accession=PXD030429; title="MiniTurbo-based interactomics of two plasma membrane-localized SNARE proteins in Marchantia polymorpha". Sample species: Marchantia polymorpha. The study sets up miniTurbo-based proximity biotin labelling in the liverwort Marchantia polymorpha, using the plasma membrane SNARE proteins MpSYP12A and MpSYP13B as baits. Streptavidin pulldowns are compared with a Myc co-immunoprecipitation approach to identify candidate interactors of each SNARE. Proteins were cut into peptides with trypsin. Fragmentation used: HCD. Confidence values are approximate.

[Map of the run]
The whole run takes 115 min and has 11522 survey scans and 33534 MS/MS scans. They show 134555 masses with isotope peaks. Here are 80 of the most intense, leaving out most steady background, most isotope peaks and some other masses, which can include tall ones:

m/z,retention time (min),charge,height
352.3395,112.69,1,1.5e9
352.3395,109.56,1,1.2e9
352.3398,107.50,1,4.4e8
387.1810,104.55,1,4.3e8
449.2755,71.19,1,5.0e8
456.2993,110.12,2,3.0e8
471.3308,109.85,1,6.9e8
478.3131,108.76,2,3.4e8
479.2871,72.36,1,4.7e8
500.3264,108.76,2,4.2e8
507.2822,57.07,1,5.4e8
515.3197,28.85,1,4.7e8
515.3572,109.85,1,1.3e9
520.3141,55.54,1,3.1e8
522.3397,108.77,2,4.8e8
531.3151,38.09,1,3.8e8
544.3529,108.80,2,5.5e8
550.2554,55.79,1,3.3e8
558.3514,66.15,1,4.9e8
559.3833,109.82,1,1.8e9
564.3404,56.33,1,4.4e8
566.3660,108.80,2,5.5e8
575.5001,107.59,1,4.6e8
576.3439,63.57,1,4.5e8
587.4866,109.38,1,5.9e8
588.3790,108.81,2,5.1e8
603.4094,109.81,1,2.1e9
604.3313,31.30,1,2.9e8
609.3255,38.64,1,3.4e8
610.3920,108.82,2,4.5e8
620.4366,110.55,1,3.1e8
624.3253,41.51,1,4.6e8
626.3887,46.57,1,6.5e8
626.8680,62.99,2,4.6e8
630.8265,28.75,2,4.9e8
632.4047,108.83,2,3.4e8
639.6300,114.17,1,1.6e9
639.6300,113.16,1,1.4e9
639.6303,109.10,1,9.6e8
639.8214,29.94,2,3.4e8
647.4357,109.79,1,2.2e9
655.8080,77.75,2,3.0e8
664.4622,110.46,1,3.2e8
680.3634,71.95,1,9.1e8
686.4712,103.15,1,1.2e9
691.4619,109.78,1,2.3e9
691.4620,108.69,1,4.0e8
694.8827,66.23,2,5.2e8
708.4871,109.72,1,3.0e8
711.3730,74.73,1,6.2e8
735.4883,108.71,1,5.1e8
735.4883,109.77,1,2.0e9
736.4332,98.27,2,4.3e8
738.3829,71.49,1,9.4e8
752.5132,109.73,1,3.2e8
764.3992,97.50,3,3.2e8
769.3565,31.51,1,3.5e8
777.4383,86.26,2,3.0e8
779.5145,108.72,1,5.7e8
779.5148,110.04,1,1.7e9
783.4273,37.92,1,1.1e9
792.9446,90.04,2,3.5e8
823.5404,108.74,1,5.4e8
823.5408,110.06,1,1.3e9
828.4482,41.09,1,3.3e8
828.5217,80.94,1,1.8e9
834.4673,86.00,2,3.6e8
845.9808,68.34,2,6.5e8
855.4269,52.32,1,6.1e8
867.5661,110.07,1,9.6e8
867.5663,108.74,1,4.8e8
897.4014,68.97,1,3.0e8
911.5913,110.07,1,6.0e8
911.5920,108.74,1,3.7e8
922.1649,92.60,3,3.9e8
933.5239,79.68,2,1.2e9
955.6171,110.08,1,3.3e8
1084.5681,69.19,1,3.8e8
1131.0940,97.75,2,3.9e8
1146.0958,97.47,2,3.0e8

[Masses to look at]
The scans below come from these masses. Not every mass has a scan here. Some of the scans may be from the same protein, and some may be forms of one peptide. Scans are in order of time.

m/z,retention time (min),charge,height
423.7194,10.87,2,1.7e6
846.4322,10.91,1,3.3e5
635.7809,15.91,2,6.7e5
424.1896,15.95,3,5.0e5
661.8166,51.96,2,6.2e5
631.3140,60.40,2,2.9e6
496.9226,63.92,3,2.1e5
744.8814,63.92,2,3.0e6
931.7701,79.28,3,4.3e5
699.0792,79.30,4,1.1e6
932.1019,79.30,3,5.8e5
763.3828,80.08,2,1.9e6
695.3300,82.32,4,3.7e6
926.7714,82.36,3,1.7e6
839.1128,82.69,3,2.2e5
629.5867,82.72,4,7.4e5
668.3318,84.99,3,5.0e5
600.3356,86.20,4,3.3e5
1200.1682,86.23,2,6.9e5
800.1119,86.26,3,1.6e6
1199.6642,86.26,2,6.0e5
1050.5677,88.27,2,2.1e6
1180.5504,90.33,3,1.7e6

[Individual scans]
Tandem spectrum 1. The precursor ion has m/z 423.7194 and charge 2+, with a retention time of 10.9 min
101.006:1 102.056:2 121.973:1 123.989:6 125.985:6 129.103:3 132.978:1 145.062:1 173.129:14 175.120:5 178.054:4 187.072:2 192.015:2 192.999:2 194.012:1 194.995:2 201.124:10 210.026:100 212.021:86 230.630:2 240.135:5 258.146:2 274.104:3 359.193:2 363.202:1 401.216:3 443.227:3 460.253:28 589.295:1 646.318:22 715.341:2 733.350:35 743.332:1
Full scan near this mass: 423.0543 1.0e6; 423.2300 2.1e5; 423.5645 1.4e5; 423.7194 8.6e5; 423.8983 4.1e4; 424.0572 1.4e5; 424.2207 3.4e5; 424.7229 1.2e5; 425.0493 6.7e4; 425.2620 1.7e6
Rank 1: ISGEPSTR - 99%
From: a variant or close relative of Cullin-associated NEDD8-dissociated protein 1 (Mp_1g02440, A0AAF6AKQ6)
Peaks accounted for:
y1: 175.12
y3: 363.20
y4: 460.25
y4++: 230.63
y5: 589.30
y6: 646.32
y7: 733.35
b2: 201.12
b3: 258.15
y4-NH3: 443.23
y7-H2O: 715.34
b3-H2O: 240.14
a2: 173.13
internal-SGE: 274.10
imm E: 102.06

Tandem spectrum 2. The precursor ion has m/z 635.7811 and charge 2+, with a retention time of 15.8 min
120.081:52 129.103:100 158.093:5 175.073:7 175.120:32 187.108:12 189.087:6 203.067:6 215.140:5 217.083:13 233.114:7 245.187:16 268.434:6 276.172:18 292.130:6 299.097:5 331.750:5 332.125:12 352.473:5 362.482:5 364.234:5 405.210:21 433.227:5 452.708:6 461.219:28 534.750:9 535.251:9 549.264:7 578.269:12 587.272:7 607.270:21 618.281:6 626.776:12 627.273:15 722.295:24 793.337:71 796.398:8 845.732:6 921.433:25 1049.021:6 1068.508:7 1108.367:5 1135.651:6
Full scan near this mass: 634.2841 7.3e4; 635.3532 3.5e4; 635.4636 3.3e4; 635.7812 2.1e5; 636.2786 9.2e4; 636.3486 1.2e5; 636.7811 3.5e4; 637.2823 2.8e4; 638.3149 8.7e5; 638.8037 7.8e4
Rank 1: DSFKADSDTER - 99%
From: Cullin-associated NEDD8-dissociated protein 1 (Mp_1g02440, A0AAF6AKQ6)
Peaks accounted for:
y1: 175.12
y3: 405.21
y5: 607.27
y6: 722.30
y7: 793.34
y8: 921.43
y8++: 461.22
y9: 1068.51
y9++: 534.75
y10++: 578.27
b2: 203.07
b5: 549.26
y1-NH3: 158.09
y8-NH3++: 452.71
b3-H2O: 332.13
a2: 175.07
p-H2O++: 626.78
p-NH3++: 627.27
internal-DT-CO: 189.09
internal-DT: 217.08
internal-FK: 276.17
imm F: 120.08
y9++ M+1: 535.25

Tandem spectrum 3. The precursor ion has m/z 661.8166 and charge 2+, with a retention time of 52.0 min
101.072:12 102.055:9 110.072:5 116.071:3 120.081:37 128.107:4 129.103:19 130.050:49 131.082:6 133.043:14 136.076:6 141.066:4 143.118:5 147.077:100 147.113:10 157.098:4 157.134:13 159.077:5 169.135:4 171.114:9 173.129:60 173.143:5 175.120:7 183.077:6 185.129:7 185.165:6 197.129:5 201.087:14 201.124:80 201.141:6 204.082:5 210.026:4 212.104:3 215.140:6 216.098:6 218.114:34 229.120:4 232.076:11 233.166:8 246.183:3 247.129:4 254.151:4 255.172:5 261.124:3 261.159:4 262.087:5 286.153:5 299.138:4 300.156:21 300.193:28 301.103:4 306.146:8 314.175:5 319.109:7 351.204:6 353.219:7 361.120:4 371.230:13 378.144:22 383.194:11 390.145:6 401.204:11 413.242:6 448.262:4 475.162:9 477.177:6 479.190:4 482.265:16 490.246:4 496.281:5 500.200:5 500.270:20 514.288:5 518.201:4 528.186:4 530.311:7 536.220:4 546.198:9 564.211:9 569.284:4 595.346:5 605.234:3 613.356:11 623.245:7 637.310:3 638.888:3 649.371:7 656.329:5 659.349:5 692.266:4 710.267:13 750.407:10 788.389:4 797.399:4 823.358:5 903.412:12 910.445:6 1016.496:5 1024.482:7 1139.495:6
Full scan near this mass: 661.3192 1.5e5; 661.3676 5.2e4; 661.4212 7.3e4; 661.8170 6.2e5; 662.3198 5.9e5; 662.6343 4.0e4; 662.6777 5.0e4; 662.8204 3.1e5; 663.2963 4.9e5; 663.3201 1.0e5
Rank 1: TVVAEISSGTC(cam)AQ - 99%
From: Cullin-associated NEDD8-dissociated protein 1 (Mp_1g02440, A0AAF6AKQ6)
Peaks accounted for:
y1: 147.08
y2: 218.11
y3: 378.14
y4: 479.19
y5: 536.22
y6: 623.25
y7: 710.27
y8: 823.36
b2: 201.12
b3: 300.19
b4: 371.23
b5: 500.27
b6: 613.36
y1-NH3: 130.05
y2-NH3: 201.09
y3-NH3: 361.12
y5-H2O: 518.20
y6-H2O: 605.23
y7-H2O: 692.27
b4-H2O: 353.22
b5-H2O: 482.27
b6-H2O: 595.35
a2: 173.13
internal-GT-CO: 131.08
internal-GT-H2O: 141.07
internal-VA-CO: 143.12
internal-GT: 159.08
internal-VA: 171.11
internal-C(cam)A-CO: 204.08
internal-C(cam)A: 232.08
internal-TC(cam): 262.09
internal-VAE: 300.16
internal-GTC(cam): 319.11
internal-GTC(cam)A: 390.15
internal-AEIS: 401.20
internal-VAEI: 413.24
imm Q: 101.07
imm E: 102.06
imm C(cam): 133.04

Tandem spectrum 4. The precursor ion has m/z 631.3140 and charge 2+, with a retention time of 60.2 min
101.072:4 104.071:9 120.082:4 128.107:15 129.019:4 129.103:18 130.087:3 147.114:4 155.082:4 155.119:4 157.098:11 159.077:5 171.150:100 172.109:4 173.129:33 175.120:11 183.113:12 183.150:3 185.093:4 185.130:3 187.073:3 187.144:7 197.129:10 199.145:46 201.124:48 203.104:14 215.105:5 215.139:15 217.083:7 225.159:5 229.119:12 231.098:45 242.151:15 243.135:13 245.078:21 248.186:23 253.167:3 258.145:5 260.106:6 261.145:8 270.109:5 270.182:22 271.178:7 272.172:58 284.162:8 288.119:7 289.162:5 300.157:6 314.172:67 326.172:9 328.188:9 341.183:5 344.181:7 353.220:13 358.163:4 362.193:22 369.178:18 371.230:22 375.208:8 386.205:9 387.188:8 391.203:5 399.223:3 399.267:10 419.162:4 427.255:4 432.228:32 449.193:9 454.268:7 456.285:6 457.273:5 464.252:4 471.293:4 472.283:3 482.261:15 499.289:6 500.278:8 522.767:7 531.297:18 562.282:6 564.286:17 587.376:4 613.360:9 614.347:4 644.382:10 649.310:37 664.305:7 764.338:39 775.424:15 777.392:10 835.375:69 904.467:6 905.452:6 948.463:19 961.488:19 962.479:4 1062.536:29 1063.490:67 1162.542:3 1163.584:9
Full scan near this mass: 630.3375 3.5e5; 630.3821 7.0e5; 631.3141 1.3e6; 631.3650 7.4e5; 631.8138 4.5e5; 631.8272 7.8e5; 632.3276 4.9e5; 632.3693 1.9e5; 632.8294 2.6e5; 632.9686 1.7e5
Rank 1: VVDIADSLC(cam)NR - 99%
From: Cullin-associated NEDD8-dissociated protein 1 (Mp_1g02440, A0AAF6AKQ6)
Peaks accounted for:
y1: 175.12
y2: 289.16
y3: 449.19
y4: 562.28
y5: 649.31
y6: 764.34
y7: 835.38
y8: 948.46
y9: 1063.49
y10: 1162.54
b2: 199.15
b3: 314.17
b4: 427.26
a2: 171.15
internal-DIA: 300.16
internal-VDI: 328.19
internal-IADS: 387.19
internal-VDIA: 399.22
Likely interfering peptide: VTTGEMLVGPMK, 2+, precursor 631.83. Ions: y1 147.11, b2 201.12, y3 375.21, y4 432.23, y5 531.30, y6 644.38, y7 775.42, y8 904.47, y9 961.49, y10 1062.54, y11 1163.58

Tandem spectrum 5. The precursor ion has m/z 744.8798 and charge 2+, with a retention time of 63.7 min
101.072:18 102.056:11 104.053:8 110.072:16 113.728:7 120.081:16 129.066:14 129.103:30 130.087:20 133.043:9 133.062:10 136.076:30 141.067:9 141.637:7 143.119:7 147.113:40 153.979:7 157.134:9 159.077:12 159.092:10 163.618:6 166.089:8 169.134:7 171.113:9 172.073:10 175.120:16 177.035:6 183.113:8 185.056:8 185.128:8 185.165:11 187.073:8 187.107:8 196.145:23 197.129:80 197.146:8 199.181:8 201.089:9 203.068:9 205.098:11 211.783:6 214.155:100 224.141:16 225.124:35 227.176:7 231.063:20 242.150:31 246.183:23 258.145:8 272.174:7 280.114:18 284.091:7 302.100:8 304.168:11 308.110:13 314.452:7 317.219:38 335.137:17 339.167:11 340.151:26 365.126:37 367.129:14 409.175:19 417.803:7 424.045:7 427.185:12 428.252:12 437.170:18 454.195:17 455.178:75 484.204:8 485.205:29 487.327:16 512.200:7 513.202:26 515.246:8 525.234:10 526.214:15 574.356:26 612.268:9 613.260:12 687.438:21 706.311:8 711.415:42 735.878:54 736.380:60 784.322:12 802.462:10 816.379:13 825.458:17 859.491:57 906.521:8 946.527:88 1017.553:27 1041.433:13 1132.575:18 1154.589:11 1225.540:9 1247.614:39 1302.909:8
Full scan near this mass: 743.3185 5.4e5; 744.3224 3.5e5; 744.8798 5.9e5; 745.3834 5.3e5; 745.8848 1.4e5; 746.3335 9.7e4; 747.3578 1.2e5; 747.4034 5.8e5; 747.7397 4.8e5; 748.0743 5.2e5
Rank 1: QLDDASGDISGLAVK - 99%
From: Cullin-associated NEDD8-dissociated protein 1 (Mp_1g02440, A0AAF6AKQ6)
Peaks accounted for:
y1: 147.11
y2: 246.18
y3: 317.22
y5: 487.33
y6: 574.36
y7: 687.44
y8: 802.46
y9: 859.49
y10: 946.53
y11: 1017.55
y12: 1132.58
y13: 1247.61
b2: 242.15
y1-H2O: 129.10
y1-NH3: 130.09
b2-H2O: 224.14
b2-NH3: 225.12
b3-H2O: 339.17
b3-NH3: 340.15
b4-H2O: 454.20
b4-NH3: 455.18
b5-H2O: 525.23
b5-NH3: 526.21
b6-H2O: 612.27
b8-H2O: 784.32
b11-H2O: 1041.43
a1: 101.07
a2: 214.16
p-H2O++: 735.88
p-NH3++: 736.38
internal-AS-H2O: 141.07
internal-GL-CO: 143.12
internal-LA-CO: 157.13
internal-AS: 159.08
internal-GL: 171.11
internal-LA: 185.13
internal-DA: 187.07
internal-DD-CO: 203.07
internal-DD: 231.06
internal-ISG: 258.15
internal-DDA: 302.10

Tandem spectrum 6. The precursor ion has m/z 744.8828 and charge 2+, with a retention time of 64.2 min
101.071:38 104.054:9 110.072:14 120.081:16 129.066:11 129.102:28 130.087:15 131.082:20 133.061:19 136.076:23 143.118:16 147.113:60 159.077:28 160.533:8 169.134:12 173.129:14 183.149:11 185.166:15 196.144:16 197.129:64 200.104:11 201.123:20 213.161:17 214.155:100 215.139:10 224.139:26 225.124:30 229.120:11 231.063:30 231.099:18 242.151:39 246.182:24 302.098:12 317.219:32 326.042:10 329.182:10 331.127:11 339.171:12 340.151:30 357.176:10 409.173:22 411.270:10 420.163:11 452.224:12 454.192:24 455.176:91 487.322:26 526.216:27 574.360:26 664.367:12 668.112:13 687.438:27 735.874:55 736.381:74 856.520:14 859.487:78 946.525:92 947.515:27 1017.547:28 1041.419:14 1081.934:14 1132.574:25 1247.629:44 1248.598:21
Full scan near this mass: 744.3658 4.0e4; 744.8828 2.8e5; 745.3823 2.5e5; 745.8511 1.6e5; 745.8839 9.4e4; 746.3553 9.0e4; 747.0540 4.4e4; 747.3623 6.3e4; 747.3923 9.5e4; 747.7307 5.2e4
The same precursor as scan 5. Shared peaks include that scan's y5, y6, y7, y9, y10, y11, y12 and y13.
Rank 1: QLDDASGDISGLAVK - 99%
From: Cullin-associated NEDD8-dissociated protein 1 (Mp_1g02440, A0AAF6AKQ6)
Peaks accounted for:
y1: 147.11
y2: 246.18
y3: 317.22
y5: 487.32
y6: 574.36
y7: 687.44
y9: 859.49
y10: 946.53
y11: 1017.55
y12: 1132.57
y13: 1247.63
b2: 242.15
b3: 357.18
y1-H2O: 129.10
y1-NH3: 130.09
b2-H2O: 224.14
b2-NH3: 225.12
b3-H2O: 339.17
b3-NH3: 340.15
b4-H2O: 454.19
b4-NH3: 455.18
b5-NH3: 526.22
a1: 101.07
a2: 214.16
a3: 329.18
p-H2O++: 735.87
p-NH3++: 736.38
internal-AS-CO: 131.08
internal-AS: 159.08
internal-IS-CO: 173.13
internal-IS: 201.12
internal-LD: 229.12
internal-DD: 231.06
internal-DDA: 302.10
internal-DASG: 331.13

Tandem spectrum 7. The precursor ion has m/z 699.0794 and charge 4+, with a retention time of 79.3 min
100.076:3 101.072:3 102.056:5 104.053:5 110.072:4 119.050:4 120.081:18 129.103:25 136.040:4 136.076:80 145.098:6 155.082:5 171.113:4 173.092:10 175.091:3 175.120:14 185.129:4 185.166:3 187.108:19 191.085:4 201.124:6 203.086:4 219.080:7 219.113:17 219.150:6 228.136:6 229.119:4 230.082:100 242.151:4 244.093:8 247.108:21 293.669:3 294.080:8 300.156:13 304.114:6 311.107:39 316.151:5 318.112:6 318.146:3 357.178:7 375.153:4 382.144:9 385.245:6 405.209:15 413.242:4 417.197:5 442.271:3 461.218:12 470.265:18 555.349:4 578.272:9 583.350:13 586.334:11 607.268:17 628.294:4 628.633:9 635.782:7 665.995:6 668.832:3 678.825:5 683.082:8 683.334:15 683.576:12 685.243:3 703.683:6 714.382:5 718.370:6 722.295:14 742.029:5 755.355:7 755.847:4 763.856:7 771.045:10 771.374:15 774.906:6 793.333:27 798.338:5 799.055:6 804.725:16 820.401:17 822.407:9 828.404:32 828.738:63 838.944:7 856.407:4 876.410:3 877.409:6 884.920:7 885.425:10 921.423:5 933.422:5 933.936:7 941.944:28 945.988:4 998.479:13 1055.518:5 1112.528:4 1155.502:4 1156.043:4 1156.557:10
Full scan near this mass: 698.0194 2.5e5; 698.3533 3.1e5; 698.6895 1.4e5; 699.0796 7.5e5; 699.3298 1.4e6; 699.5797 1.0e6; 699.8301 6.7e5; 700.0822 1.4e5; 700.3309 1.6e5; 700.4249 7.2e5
Relative to scan 2, this peptide measures about 1522.74 Da heavier. The peaks in common include scan 2's y1, y3, y5, y6, y7, y8, y8++ and y10++.
Rank 1: YM(ox)ATSDLLNELQKDSFKADSDTER - 99%
From: Cullin-associated NEDD8-dissociated protein 1 (Mp_1g02440, A0AAF6AKQ6)
Peaks accounted for:
y1: 175.12
y3: 405.21
y5: 607.27
y6: 722.30
y7: 793.33
y8: 921.42
y8++: 461.22
y10++: 578.27
y11++: 635.78
y13++: 763.86
y14++: 820.40
y15++: 884.92
y16++: 941.94
y16+++: 628.29
y17++: 998.48
y17+++: 666.00
y18+++: 703.68
y19++: 1112.53
y19+++: 742.03
y20++: 1156.04
y20+++: 771.05
y21+++: 804.73
y22+++: 828.40
y23+++: 877.41
b2: 311.11
b3: 382.14
b6: 685.24
b7: 798.34
y13-NH3++: 755.36
y15-NH3++: 876.41
y16-NH3++: 933.42
b2-CH4SO: 247.11
b3-CH4SO: 318.15
p-CH4SO++++: 683.08
internal-AT-CO: 145.10
internal-AT-H2O: 155.08
internal-AT: 173.09
internal-M(ox)A-CO: 191.09
internal-DL-CO: 201.12
internal-M(ox)A: 219.08
internal-LN: 228.14
internal-DL: 229.12
internal-LQ: 242.15
internal-NE: 244.09
internal-TSD: 304.11
internal-SDL: 316.15
internal-LNE: 357.18
internal-ATSD: 375.15
internal-TSDL: 417.20
imm Q: 101.07
imm E: 102.06
imm M: 104.05
imm F: 120.08
imm Y: 136.08
y16+++ M+1: 628.63
p-CH4SO++++ M+1: 683.33
y20+++ M+1: 771.37
y22+++ M+1: 828.74
y15++ M+1: 885.43

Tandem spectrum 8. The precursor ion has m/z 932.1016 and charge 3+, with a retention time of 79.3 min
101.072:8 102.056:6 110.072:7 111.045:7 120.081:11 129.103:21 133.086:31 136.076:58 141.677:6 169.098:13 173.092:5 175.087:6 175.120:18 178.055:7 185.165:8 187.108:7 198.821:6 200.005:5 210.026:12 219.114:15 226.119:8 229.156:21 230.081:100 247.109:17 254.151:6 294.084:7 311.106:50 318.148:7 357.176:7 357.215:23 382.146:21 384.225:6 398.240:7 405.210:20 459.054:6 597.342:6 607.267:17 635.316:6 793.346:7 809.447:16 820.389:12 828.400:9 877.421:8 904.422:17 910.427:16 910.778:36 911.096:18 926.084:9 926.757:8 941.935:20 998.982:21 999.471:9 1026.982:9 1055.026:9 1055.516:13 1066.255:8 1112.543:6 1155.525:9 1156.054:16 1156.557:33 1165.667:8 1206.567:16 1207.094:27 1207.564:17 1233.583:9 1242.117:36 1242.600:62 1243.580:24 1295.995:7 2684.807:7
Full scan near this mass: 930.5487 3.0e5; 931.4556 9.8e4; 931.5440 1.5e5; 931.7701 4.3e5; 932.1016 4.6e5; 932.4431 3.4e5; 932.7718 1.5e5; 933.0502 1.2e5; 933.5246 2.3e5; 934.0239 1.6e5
Rank 1: YM(ox)ATSDLLNELQKDSFKADSDTER picked at isotope +1 - 99%
From: Cullin-associated NEDD8-dissociated protein 1 (Mp_1g02440, A0AAF6AKQ6)
Peaks accounted for:
y1: 175.12
y3: 405.21
y5: 607.27
y7: 793.35
y10: 1155.53
y14++: 820.39
y16++: 941.94
y18++: 1055.03
y19++: 1112.54
y20++: 1156.05
y21++: 1206.57
y22++: 1242.12
y22+++: 828.40
b2: 311.11
b3: 382.15
y22-NH3++: 1233.58
b2-CH4SO: 247.11
b3-CH4SO: 318.15
p-NH3+++: 926.08
internal-LNE: 357.18
imm Q: 101.07
imm E: 102.06
imm F: 120.08
imm Y: 136.08
y20++ M+1: 1156.56

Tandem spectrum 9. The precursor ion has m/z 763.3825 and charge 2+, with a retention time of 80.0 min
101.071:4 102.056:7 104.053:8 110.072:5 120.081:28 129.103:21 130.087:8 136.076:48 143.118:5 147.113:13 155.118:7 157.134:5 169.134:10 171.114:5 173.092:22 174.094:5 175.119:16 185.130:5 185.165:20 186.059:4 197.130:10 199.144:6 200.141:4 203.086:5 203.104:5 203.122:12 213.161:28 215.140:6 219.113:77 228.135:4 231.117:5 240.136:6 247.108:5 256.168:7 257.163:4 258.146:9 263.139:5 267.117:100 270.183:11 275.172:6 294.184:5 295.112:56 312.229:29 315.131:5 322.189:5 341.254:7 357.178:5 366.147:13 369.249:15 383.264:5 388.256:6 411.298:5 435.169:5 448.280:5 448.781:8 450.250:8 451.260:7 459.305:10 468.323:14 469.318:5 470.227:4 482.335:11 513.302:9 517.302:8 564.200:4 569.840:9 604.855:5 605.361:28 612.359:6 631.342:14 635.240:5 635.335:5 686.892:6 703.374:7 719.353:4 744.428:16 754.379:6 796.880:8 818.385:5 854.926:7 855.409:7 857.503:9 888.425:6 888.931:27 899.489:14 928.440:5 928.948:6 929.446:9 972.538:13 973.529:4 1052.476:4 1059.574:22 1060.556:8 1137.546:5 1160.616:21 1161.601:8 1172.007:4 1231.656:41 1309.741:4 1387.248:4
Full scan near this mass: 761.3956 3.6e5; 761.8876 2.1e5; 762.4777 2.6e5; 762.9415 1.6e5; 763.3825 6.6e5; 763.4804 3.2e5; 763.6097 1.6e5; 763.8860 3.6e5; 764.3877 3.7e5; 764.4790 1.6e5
Rank 1: YMATSDLLNELQK - 99%
From: Cullin-associated NEDD8-dissociated protein 1 (Mp_1g02440, A0AAF6AKQ6)
Peaks accounted for:
y1: 147.11
y2: 275.17
y3: 388.26
y4: 517.30
y5: 631.34
y6: 744.43
y7: 857.50
y8: 972.54
y9: 1059.57
y10: 1160.62
y11: 1231.66
b2: 295.11
b3: 366.15
y1-H2O: 129.10
y1-NH3: 130.09
y2-H2O: 257.16
y2-NH3: 258.15
a2: 267.12
p-H2O++: 754.38
internal-LNE: 357.18
imm Q: 101.07
imm E: 102.06
imm M: 104.05
imm Y: 136.08

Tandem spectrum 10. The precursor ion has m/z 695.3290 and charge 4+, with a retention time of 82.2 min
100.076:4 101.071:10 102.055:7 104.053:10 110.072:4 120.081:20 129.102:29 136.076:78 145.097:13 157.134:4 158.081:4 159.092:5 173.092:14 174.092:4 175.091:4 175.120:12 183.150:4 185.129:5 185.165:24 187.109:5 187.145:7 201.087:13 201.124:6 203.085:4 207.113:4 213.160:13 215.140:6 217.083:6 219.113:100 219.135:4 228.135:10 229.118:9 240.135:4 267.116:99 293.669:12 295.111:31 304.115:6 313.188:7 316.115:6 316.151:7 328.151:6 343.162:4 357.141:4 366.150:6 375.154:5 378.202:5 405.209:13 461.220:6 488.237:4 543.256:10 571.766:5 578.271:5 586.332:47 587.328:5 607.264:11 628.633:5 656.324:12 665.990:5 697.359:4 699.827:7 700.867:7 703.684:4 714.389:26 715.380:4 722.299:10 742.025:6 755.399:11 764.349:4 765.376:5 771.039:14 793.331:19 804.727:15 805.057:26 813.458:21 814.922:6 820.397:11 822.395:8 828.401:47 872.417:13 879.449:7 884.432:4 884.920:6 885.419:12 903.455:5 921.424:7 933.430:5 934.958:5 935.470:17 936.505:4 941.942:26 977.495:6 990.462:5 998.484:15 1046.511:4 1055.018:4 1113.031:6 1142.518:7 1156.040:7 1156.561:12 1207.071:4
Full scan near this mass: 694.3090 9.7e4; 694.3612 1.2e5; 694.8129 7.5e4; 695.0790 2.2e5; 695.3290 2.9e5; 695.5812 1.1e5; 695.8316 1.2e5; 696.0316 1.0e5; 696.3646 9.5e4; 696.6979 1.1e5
Rank 1: YMATSDLLNELQKDSFKADSDTER picked at isotope +1 - 99%
From: Cullin-associated NEDD8-dissociated protein 1 (Mp_1g02440, A0AAF6AKQ6)
Peaks accounted for:
y1: 175.12
y3: 405.21
y5: 607.26
y6: 722.30
y7: 793.33
y8: 921.42
y8++: 461.22
y10++: 578.27
y12++: 699.83
y14++: 820.40
y15++: 884.92
y16++: 941.94
y17++: 998.48
y17+++: 665.99
y18++: 1055.02
y18+++: 703.68
y19+++: 742.03
y20++: 1156.04
y20+++: 771.04
y21+++: 804.73
y22+++: 828.40
b2: 295.11
b3: 366.15
y16-NH3++: 933.43
y18-NH3++: 1046.51
a2: 267.12
internal-AT-CO: 145.10
internal-AT: 173.09
internal-MA-CO: 175.09
internal-DL-CO: 201.12
internal-MA: 203.09
internal-DT: 217.08
internal-LN: 228.14
internal-DL: 229.12
internal-TSD: 304.12
internal-SDL: 316.15
internal-ATSD: 375.15
imm Q: 101.07
imm E: 102.06
imm M: 104.05
imm F: 120.08
imm Y: 136.08
y21+++ M+1: 805.06
y15++ M+1: 885.42

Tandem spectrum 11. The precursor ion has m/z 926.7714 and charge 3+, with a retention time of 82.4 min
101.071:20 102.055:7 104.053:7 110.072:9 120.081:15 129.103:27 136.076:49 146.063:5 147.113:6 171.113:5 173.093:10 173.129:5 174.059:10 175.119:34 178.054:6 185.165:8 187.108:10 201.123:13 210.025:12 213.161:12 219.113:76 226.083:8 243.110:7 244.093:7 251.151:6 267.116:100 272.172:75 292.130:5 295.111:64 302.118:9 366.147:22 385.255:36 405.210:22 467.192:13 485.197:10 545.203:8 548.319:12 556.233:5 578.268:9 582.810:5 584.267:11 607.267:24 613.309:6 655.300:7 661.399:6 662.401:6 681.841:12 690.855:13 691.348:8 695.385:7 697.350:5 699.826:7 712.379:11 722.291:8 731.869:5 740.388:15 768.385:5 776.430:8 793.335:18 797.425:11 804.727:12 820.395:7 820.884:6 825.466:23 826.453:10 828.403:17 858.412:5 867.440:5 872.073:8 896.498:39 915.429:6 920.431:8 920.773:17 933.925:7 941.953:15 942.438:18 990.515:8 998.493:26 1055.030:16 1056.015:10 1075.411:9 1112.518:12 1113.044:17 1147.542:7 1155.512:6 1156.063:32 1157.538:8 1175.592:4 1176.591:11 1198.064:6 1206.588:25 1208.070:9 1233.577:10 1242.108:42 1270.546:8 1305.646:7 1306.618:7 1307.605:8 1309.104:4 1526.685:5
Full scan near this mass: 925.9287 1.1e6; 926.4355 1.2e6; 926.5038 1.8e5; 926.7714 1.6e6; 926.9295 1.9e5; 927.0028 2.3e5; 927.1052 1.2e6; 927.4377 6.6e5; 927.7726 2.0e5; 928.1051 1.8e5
Rank 1: YMATSDLLNELQKDSFKADSDTER picked at isotope +1 - 99%
From: Cullin-associated NEDD8-dissociated protein 1 (Mp_1g02440, A0AAF6AKQ6)
Peaks accounted for:
y1: 175.12
y3: 405.21
y5: 607.27
y6: 722.29
y7: 793.34
y10: 1155.51
y10++: 578.27
y11: 1270.55
y12++: 699.83
y13: 1526.69
y14++: 820.40
y16++: 941.95
y17++: 998.49
y18++: 1055.03
y19++: 1112.52
y20++: 1156.06
y21++: 1206.59
y21+++: 804.73
y22++: 1242.11
y22+++: 828.40
y23++: 1307.61
b2: 295.11
b3: 366.15
b4: 467.19
y20-NH3++: 1147.54
y21-NH3++: 1198.06
b11-H2O: 1233.58
a2: 267.12
p-H2O+++: 920.43
p-NH3+++: 920.77
internal-AT: 173.09
internal-NE-H2O: 226.08
internal-NE: 244.09
imm Q: 101.07
imm E: 102.06
imm M: 104.05
imm F: 120.08
imm Y: 136.08

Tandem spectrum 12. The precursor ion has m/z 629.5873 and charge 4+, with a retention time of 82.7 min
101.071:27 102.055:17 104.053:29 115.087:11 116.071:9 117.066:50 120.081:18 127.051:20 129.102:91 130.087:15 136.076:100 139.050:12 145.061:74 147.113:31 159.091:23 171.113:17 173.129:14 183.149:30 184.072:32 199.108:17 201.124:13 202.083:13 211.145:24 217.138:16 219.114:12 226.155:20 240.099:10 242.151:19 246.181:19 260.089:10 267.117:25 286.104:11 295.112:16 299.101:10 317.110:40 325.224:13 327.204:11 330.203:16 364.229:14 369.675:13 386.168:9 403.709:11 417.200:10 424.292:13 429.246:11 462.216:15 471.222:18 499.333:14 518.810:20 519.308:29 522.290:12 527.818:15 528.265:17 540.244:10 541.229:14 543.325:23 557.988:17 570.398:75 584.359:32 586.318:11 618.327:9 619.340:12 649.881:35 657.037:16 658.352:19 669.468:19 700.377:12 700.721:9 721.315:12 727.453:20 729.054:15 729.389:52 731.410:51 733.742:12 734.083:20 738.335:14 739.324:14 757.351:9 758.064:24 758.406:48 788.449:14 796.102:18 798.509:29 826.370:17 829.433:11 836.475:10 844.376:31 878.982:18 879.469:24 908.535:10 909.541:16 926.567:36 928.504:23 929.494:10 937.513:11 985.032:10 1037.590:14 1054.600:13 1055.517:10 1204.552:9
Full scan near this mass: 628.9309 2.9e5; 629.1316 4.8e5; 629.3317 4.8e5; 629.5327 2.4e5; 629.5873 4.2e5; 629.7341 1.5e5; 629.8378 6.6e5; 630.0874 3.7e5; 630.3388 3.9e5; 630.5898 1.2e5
Rank 1: GSGDPTKGGSPLYMLQQEVPKVVK - 99%
From: Cullin-associated NEDD8-dissociated protein 1 (Mp_1g02440, A0AAF6AKQ6)
Peaks accounted for:
y1: 147.11
y2: 246.18
y3++: 173.13
y5: 570.40
y6: 669.47
y7: 798.51
y8: 926.57
y9++: 527.82
y10++: 584.36
y11++: 649.88
y12++: 731.41
y14++: 836.48
y14+++: 557.99
y20+++: 733.74
b2: 145.06
b3: 202.08
b4: 317.11
b9: 757.35
b10: 844.38
b11++: 471.22
y1-H2O: 129.10
y1-NH3: 130.09
y8-NH3: 909.54
y9-NH3: 1037.59
y9-H2O++: 518.81
y9-NH3++: 519.31
y17-NH3++: 928.50
b2-H2O: 127.05
b3-H2O: 184.07
b4-H2O: 299.10
b10-H2O: 826.37
b11-H2O++: 462.22
a2: 117.07
internal-PT-CO: 171.11
internal-PL-CO: 183.15
internal-PT: 199.11
internal-PL: 211.15
internal-PK: 226.16
internal-LQ: 242.15
internal-SGD: 260.09
internal-YM-CO: 267.12
internal-YM: 295.11
internal-VPK: 325.22
internal-PTK: 327.20
internal-QQE: 386.17
internal-VPKV: 424.29
imm Q: 101.07
imm E: 102.06
imm M: 104.05
imm Y: 136.08
y20+++ M+1: 734.08

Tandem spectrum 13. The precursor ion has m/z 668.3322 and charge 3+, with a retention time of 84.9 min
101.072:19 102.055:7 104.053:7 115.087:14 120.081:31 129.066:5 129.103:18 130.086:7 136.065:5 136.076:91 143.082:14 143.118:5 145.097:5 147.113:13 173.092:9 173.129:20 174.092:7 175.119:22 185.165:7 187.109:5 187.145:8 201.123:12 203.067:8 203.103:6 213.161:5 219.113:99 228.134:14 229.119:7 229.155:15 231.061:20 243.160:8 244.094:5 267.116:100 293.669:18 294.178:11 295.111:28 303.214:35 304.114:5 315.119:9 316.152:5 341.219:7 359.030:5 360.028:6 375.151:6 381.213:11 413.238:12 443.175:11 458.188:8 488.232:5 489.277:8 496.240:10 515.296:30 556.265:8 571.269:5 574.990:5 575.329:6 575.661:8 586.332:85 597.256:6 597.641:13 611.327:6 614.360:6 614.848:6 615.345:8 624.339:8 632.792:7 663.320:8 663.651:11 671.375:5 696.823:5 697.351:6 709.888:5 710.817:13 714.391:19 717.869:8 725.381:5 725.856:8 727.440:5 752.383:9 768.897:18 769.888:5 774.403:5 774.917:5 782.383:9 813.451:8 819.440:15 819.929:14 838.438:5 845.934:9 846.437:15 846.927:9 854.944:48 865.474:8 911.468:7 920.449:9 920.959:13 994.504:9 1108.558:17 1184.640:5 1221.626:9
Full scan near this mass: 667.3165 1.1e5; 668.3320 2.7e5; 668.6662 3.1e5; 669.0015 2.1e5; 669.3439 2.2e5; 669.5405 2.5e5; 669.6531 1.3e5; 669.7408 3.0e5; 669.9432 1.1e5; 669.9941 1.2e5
Against scan 9, the neutral mass is about 477.22 Da heavier. Shared peaks include scan 9's b2 and y1. Moved by the same mass: scan 9's y2 to 752.38 (y6 here), y3 to 865.47 (y7 here), y4 to 994.50 (y8 here), y5 to 1108.56 (y9 here), y6 to 1221.63 (y10 here).
Rank 1: YMATSDLLNELQKDSFK - 99%
From: Cullin-associated NEDD8-dissociated protein 1 (Mp_1g02440, A0AAF6AKQ6)
Peaks accounted for:
y1: 147.11
y2: 294.18
y3: 381.21
y4: 496.24
y5: 624.34
y6: 752.38
y7: 865.47
y8: 994.50
y9: 1108.56
y10: 1221.63
y10++: 611.33
y12++: 725.38
y13++: 768.90
y15++: 854.94
y16++: 920.45
b2: 295.11
y1-H2O: 129.10
y1-NH3: 130.09
y15-H2O++: 845.93
y15-NH3++: 846.44
y16-H2O++: 911.47
a2: 267.12
internal-TSD: 304.11
internal-SDL: 316.15
internal-LLN: 341.22
internal-ATSD: 375.15
imm Q: 101.07
imm E: 102.06
imm M: 104.05
imm F: 120.08
imm Y: 136.08

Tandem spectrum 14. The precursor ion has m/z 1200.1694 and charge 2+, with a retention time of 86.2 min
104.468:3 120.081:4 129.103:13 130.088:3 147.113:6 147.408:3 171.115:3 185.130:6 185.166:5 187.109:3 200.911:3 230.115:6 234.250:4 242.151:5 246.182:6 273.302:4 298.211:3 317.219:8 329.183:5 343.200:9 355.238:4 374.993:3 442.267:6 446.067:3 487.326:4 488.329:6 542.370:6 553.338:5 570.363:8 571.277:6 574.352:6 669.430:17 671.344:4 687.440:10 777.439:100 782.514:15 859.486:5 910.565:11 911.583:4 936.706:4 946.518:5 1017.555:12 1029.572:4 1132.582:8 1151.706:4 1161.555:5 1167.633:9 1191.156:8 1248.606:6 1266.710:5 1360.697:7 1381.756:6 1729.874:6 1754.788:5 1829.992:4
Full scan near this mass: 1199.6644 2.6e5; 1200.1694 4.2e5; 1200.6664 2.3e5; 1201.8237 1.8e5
Rank 1: KVTQIVLQQLDDASGDISGLAVK picked at isotope +1 - 99%
From: Cullin-associated NEDD8-dissociated protein 1 (Mp_1g02440, A0AAF6AKQ6)
Peaks accounted for:
y1: 147.11
y2: 246.18
y3: 317.22
y5: 487.33
y6: 574.35
y7: 687.44
y9: 859.49
y10: 946.52
y11: 1017.56
y12: 1132.58
y14: 1360.70
y17: 1729.87
b5: 570.36
b6: 669.43
b7: 782.51
b8: 910.57
b10: 1151.71
b12: 1381.76
y1-H2O: 129.10
y1-NH3: 130.09
b5-NH3: 553.34
p-NH3++: 1191.16
internal-GLA: 242.15
internal-VTQ: 329.18
internal-TQI: 343.20
internal-VTQI: 442.27

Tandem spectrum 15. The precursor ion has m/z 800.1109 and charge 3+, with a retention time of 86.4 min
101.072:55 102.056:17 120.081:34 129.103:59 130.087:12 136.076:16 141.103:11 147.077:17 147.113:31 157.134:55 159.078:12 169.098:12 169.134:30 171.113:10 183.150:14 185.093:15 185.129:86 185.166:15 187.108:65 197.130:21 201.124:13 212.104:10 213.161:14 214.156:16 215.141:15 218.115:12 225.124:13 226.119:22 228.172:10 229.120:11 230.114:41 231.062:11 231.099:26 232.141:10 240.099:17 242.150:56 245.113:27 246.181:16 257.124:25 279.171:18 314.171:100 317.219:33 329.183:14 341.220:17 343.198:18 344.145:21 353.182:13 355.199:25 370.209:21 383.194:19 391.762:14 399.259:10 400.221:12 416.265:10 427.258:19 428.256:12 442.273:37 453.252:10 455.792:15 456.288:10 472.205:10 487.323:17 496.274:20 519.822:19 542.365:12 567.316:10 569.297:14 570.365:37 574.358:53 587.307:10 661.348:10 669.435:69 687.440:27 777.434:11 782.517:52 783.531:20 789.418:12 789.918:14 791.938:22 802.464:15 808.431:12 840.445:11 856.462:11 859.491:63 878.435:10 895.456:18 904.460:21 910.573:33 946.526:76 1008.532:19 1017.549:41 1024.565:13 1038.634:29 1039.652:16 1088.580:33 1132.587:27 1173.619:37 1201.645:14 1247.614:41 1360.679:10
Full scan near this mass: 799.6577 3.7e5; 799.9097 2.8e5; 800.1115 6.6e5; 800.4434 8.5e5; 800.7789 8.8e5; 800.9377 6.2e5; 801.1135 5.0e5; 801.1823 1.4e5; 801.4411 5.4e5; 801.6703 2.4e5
Relative to scan 6, the neutral mass is about 909.56 Da heavier. The peaks in common include that scan's y5, y6, y7, y9, y10, y11, y12 and y13.
Rank 1: KVTQIVLQQLDDASGDISGLAVK - 99%
From: Cullin-associated NEDD8-dissociated protein 1 (Mp_1g02440, A0AAF6AKQ6)
Peaks accounted for:
y1: 147.11
y2: 246.18
y3: 317.22
y5: 487.32
y6: 574.36
y7: 687.44
y8: 802.46
y9: 859.49
y10: 946.53
y11: 1017.55
y12: 1132.59
y13: 1247.61
y14: 1360.68
b2: 228.17
b5: 570.37
b6: 669.44
b7: 782.52
b7++: 391.76
b8: 910.57
b8++: 455.79
b9: 1038.63
b9++: 519.82
b16++: 856.46
y1-H2O: 129.10
y1-NH3: 130.09
y6-NH3++: 279.17
b15-H2O++: 789.92
a5: 542.37
internal-GLA: 242.15
internal-VTQ: 329.18
internal-QIV: 341.22
internal-TQI: 343.20
internal-LDD: 344.15
internal-LQQ: 370.21
internal-QLDD: 472.21
imm Q: 101.07

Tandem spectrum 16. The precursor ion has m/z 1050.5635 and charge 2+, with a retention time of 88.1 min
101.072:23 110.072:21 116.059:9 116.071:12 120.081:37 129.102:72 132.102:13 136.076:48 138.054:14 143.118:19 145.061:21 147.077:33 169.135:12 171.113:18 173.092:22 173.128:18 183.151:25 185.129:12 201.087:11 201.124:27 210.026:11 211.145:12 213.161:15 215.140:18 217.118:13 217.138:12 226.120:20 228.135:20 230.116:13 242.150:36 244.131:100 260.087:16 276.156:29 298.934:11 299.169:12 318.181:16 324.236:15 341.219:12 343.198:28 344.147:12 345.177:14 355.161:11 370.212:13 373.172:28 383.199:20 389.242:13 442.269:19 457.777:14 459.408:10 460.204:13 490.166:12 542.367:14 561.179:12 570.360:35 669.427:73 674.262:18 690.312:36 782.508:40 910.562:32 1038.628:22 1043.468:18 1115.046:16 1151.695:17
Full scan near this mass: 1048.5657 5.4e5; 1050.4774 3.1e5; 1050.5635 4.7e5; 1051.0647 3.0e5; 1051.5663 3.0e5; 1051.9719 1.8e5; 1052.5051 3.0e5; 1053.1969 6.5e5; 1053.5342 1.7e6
Relative to scan 15, the neutral mass is about 298.20 Da lighter. The peaks in common include scan 15's b5, b6, b7, b8 and b9. Moved by the same mass: scan 15's y6 to 276.16 (y3 here), y7 to 389.24 (y4 here).
Rank 1: KVTQIVLQQLDDASGDISGL - 90%
From: Cullin-associated NEDD8-dissociated protein 1 (Mp_1g02440, A0AAF6AKQ6)
Peaks accounted for:
y1: 132.10
y3: 276.16
y4: 389.24
b5: 570.36
b6: 669.43
b7: 782.51
b8: 910.56
b9: 1038.63
b10: 1151.70
y2-H2O: 171.11
b2-NH3: 211.15
a5: 542.37
internal-SGD: 260.09
internal-QIV: 341.22
internal-TQI: 343.20
internal-LDD: 344.15
internal-SGDI: 373.17
imm Q: 101.07

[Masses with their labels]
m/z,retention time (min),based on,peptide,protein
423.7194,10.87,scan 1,ISGEPSTR,a variant or close relative of Cullin-associated NEDD8-dissociated protein 1 (A0AAF6AKQ6)
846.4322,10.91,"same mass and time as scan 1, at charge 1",ISGEPSTR,a variant or close relative of Cullin-associated NEDD8-dissociated protein 1 (A0AAF6AKQ6)
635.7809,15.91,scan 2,DSFKADSDTER,Cullin-associated NEDD8-dissociated protein 1 (A0AAF6AKQ6)
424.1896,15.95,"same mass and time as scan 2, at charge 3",DSFKADSDTER,Cullin-associated NEDD8-dissociated protein 1 (A0AAF6AKQ6)
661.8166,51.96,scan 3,TVVAEISSGTC(cam)AQ,Cullin-associated NEDD8-dissociated protein 1 (A0AAF6AKQ6)
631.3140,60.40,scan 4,VVDIADSLC(cam)NR,Cullin-associated NEDD8-dissociated protein 1 (A0AAF6AKQ6)
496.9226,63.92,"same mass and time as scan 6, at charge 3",QLDDASGDISGLAVK,Cullin-associated NEDD8-dissociated protein 1 (A0AAF6AKQ6)
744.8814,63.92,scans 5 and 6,QLDDASGDISGLAVK,Cullin-associated NEDD8-dissociated protein 1 (A0AAF6AKQ6)
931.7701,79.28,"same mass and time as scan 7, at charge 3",YM(ox)ATSDLLNELQKDSFKADSDTER,Cullin-associated NEDD8-dissociated protein 1 (A0AAF6AKQ6)
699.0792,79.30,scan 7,YM(ox)ATSDLLNELQKDSFKADSDTER,Cullin-associated NEDD8-dissociated protein 1 (A0AAF6AKQ6)
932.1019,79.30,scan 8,YM(ox)ATSDLLNELQKDSFKADSDTER picked at isotope +1,Cullin-associated NEDD8-dissociated protein 1 (A0AAF6AKQ6)
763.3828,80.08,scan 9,YMATSDLLNELQK,Cullin-associated NEDD8-dissociated protein 1 (A0AAF6AKQ6)
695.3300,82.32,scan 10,YMATSDLLNELQKDSFKADSDTER picked at isotope +1,Cullin-associated NEDD8-dissociated protein 1 (A0AAF6AKQ6)
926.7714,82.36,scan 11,YMATSDLLNELQKDSFKADSDTER picked at isotope +1,Cullin-associated NEDD8-dissociated protein 1 (A0AAF6AKQ6)
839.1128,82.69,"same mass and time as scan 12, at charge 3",GSGDPTKGGSPLYMLQQEVPKVVK,Cullin-associated NEDD8-dissociated protein 1 (A0AAF6AKQ6)
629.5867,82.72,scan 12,GSGDPTKGGSPLYMLQQEVPKVVK,Cullin-associated NEDD8-dissociated protein 1 (A0AAF6AKQ6)
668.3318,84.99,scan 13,YMATSDLLNELQKDSFK,Cullin-associated NEDD8-dissociated protein 1 (A0AAF6AKQ6)
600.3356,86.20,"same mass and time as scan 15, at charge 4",KVTQIVLQQLDDASGDISGLAVK,Cullin-associated NEDD8-dissociated protein 1 (A0AAF6AKQ6)
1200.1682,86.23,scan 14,KVTQIVLQQLDDASGDISGLAVK picked at isotope +1,Cullin-associated NEDD8-dissociated protein 1 (A0AAF6AKQ6)
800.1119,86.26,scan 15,KVTQIVLQQLDDASGDISGLAVK,Cullin-associated NEDD8-dissociated protein 1 (A0AAF6AKQ6)
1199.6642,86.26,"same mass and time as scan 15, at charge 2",KVTQIVLQQLDDASGDISGLAVK,Cullin-associated NEDD8-dissociated protein 1 (A0AAF6AKQ6)
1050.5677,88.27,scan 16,KVTQIVLQQLDDASGDISGL,Cullin-associated NEDD8-dissociated protein 1 (A0AAF6AKQ6)
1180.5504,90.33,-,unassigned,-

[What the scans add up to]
- Scans 1, 2, 3, 4, 5, 6, 7, 8, 9, 10, 11, 12, 13, 14, 15 and 16: 11 peptides of Cullin-associated NEDD8-dissociated protein 1 (Mp_1g02440, A0AAF6AKQ6) or of its close relatives.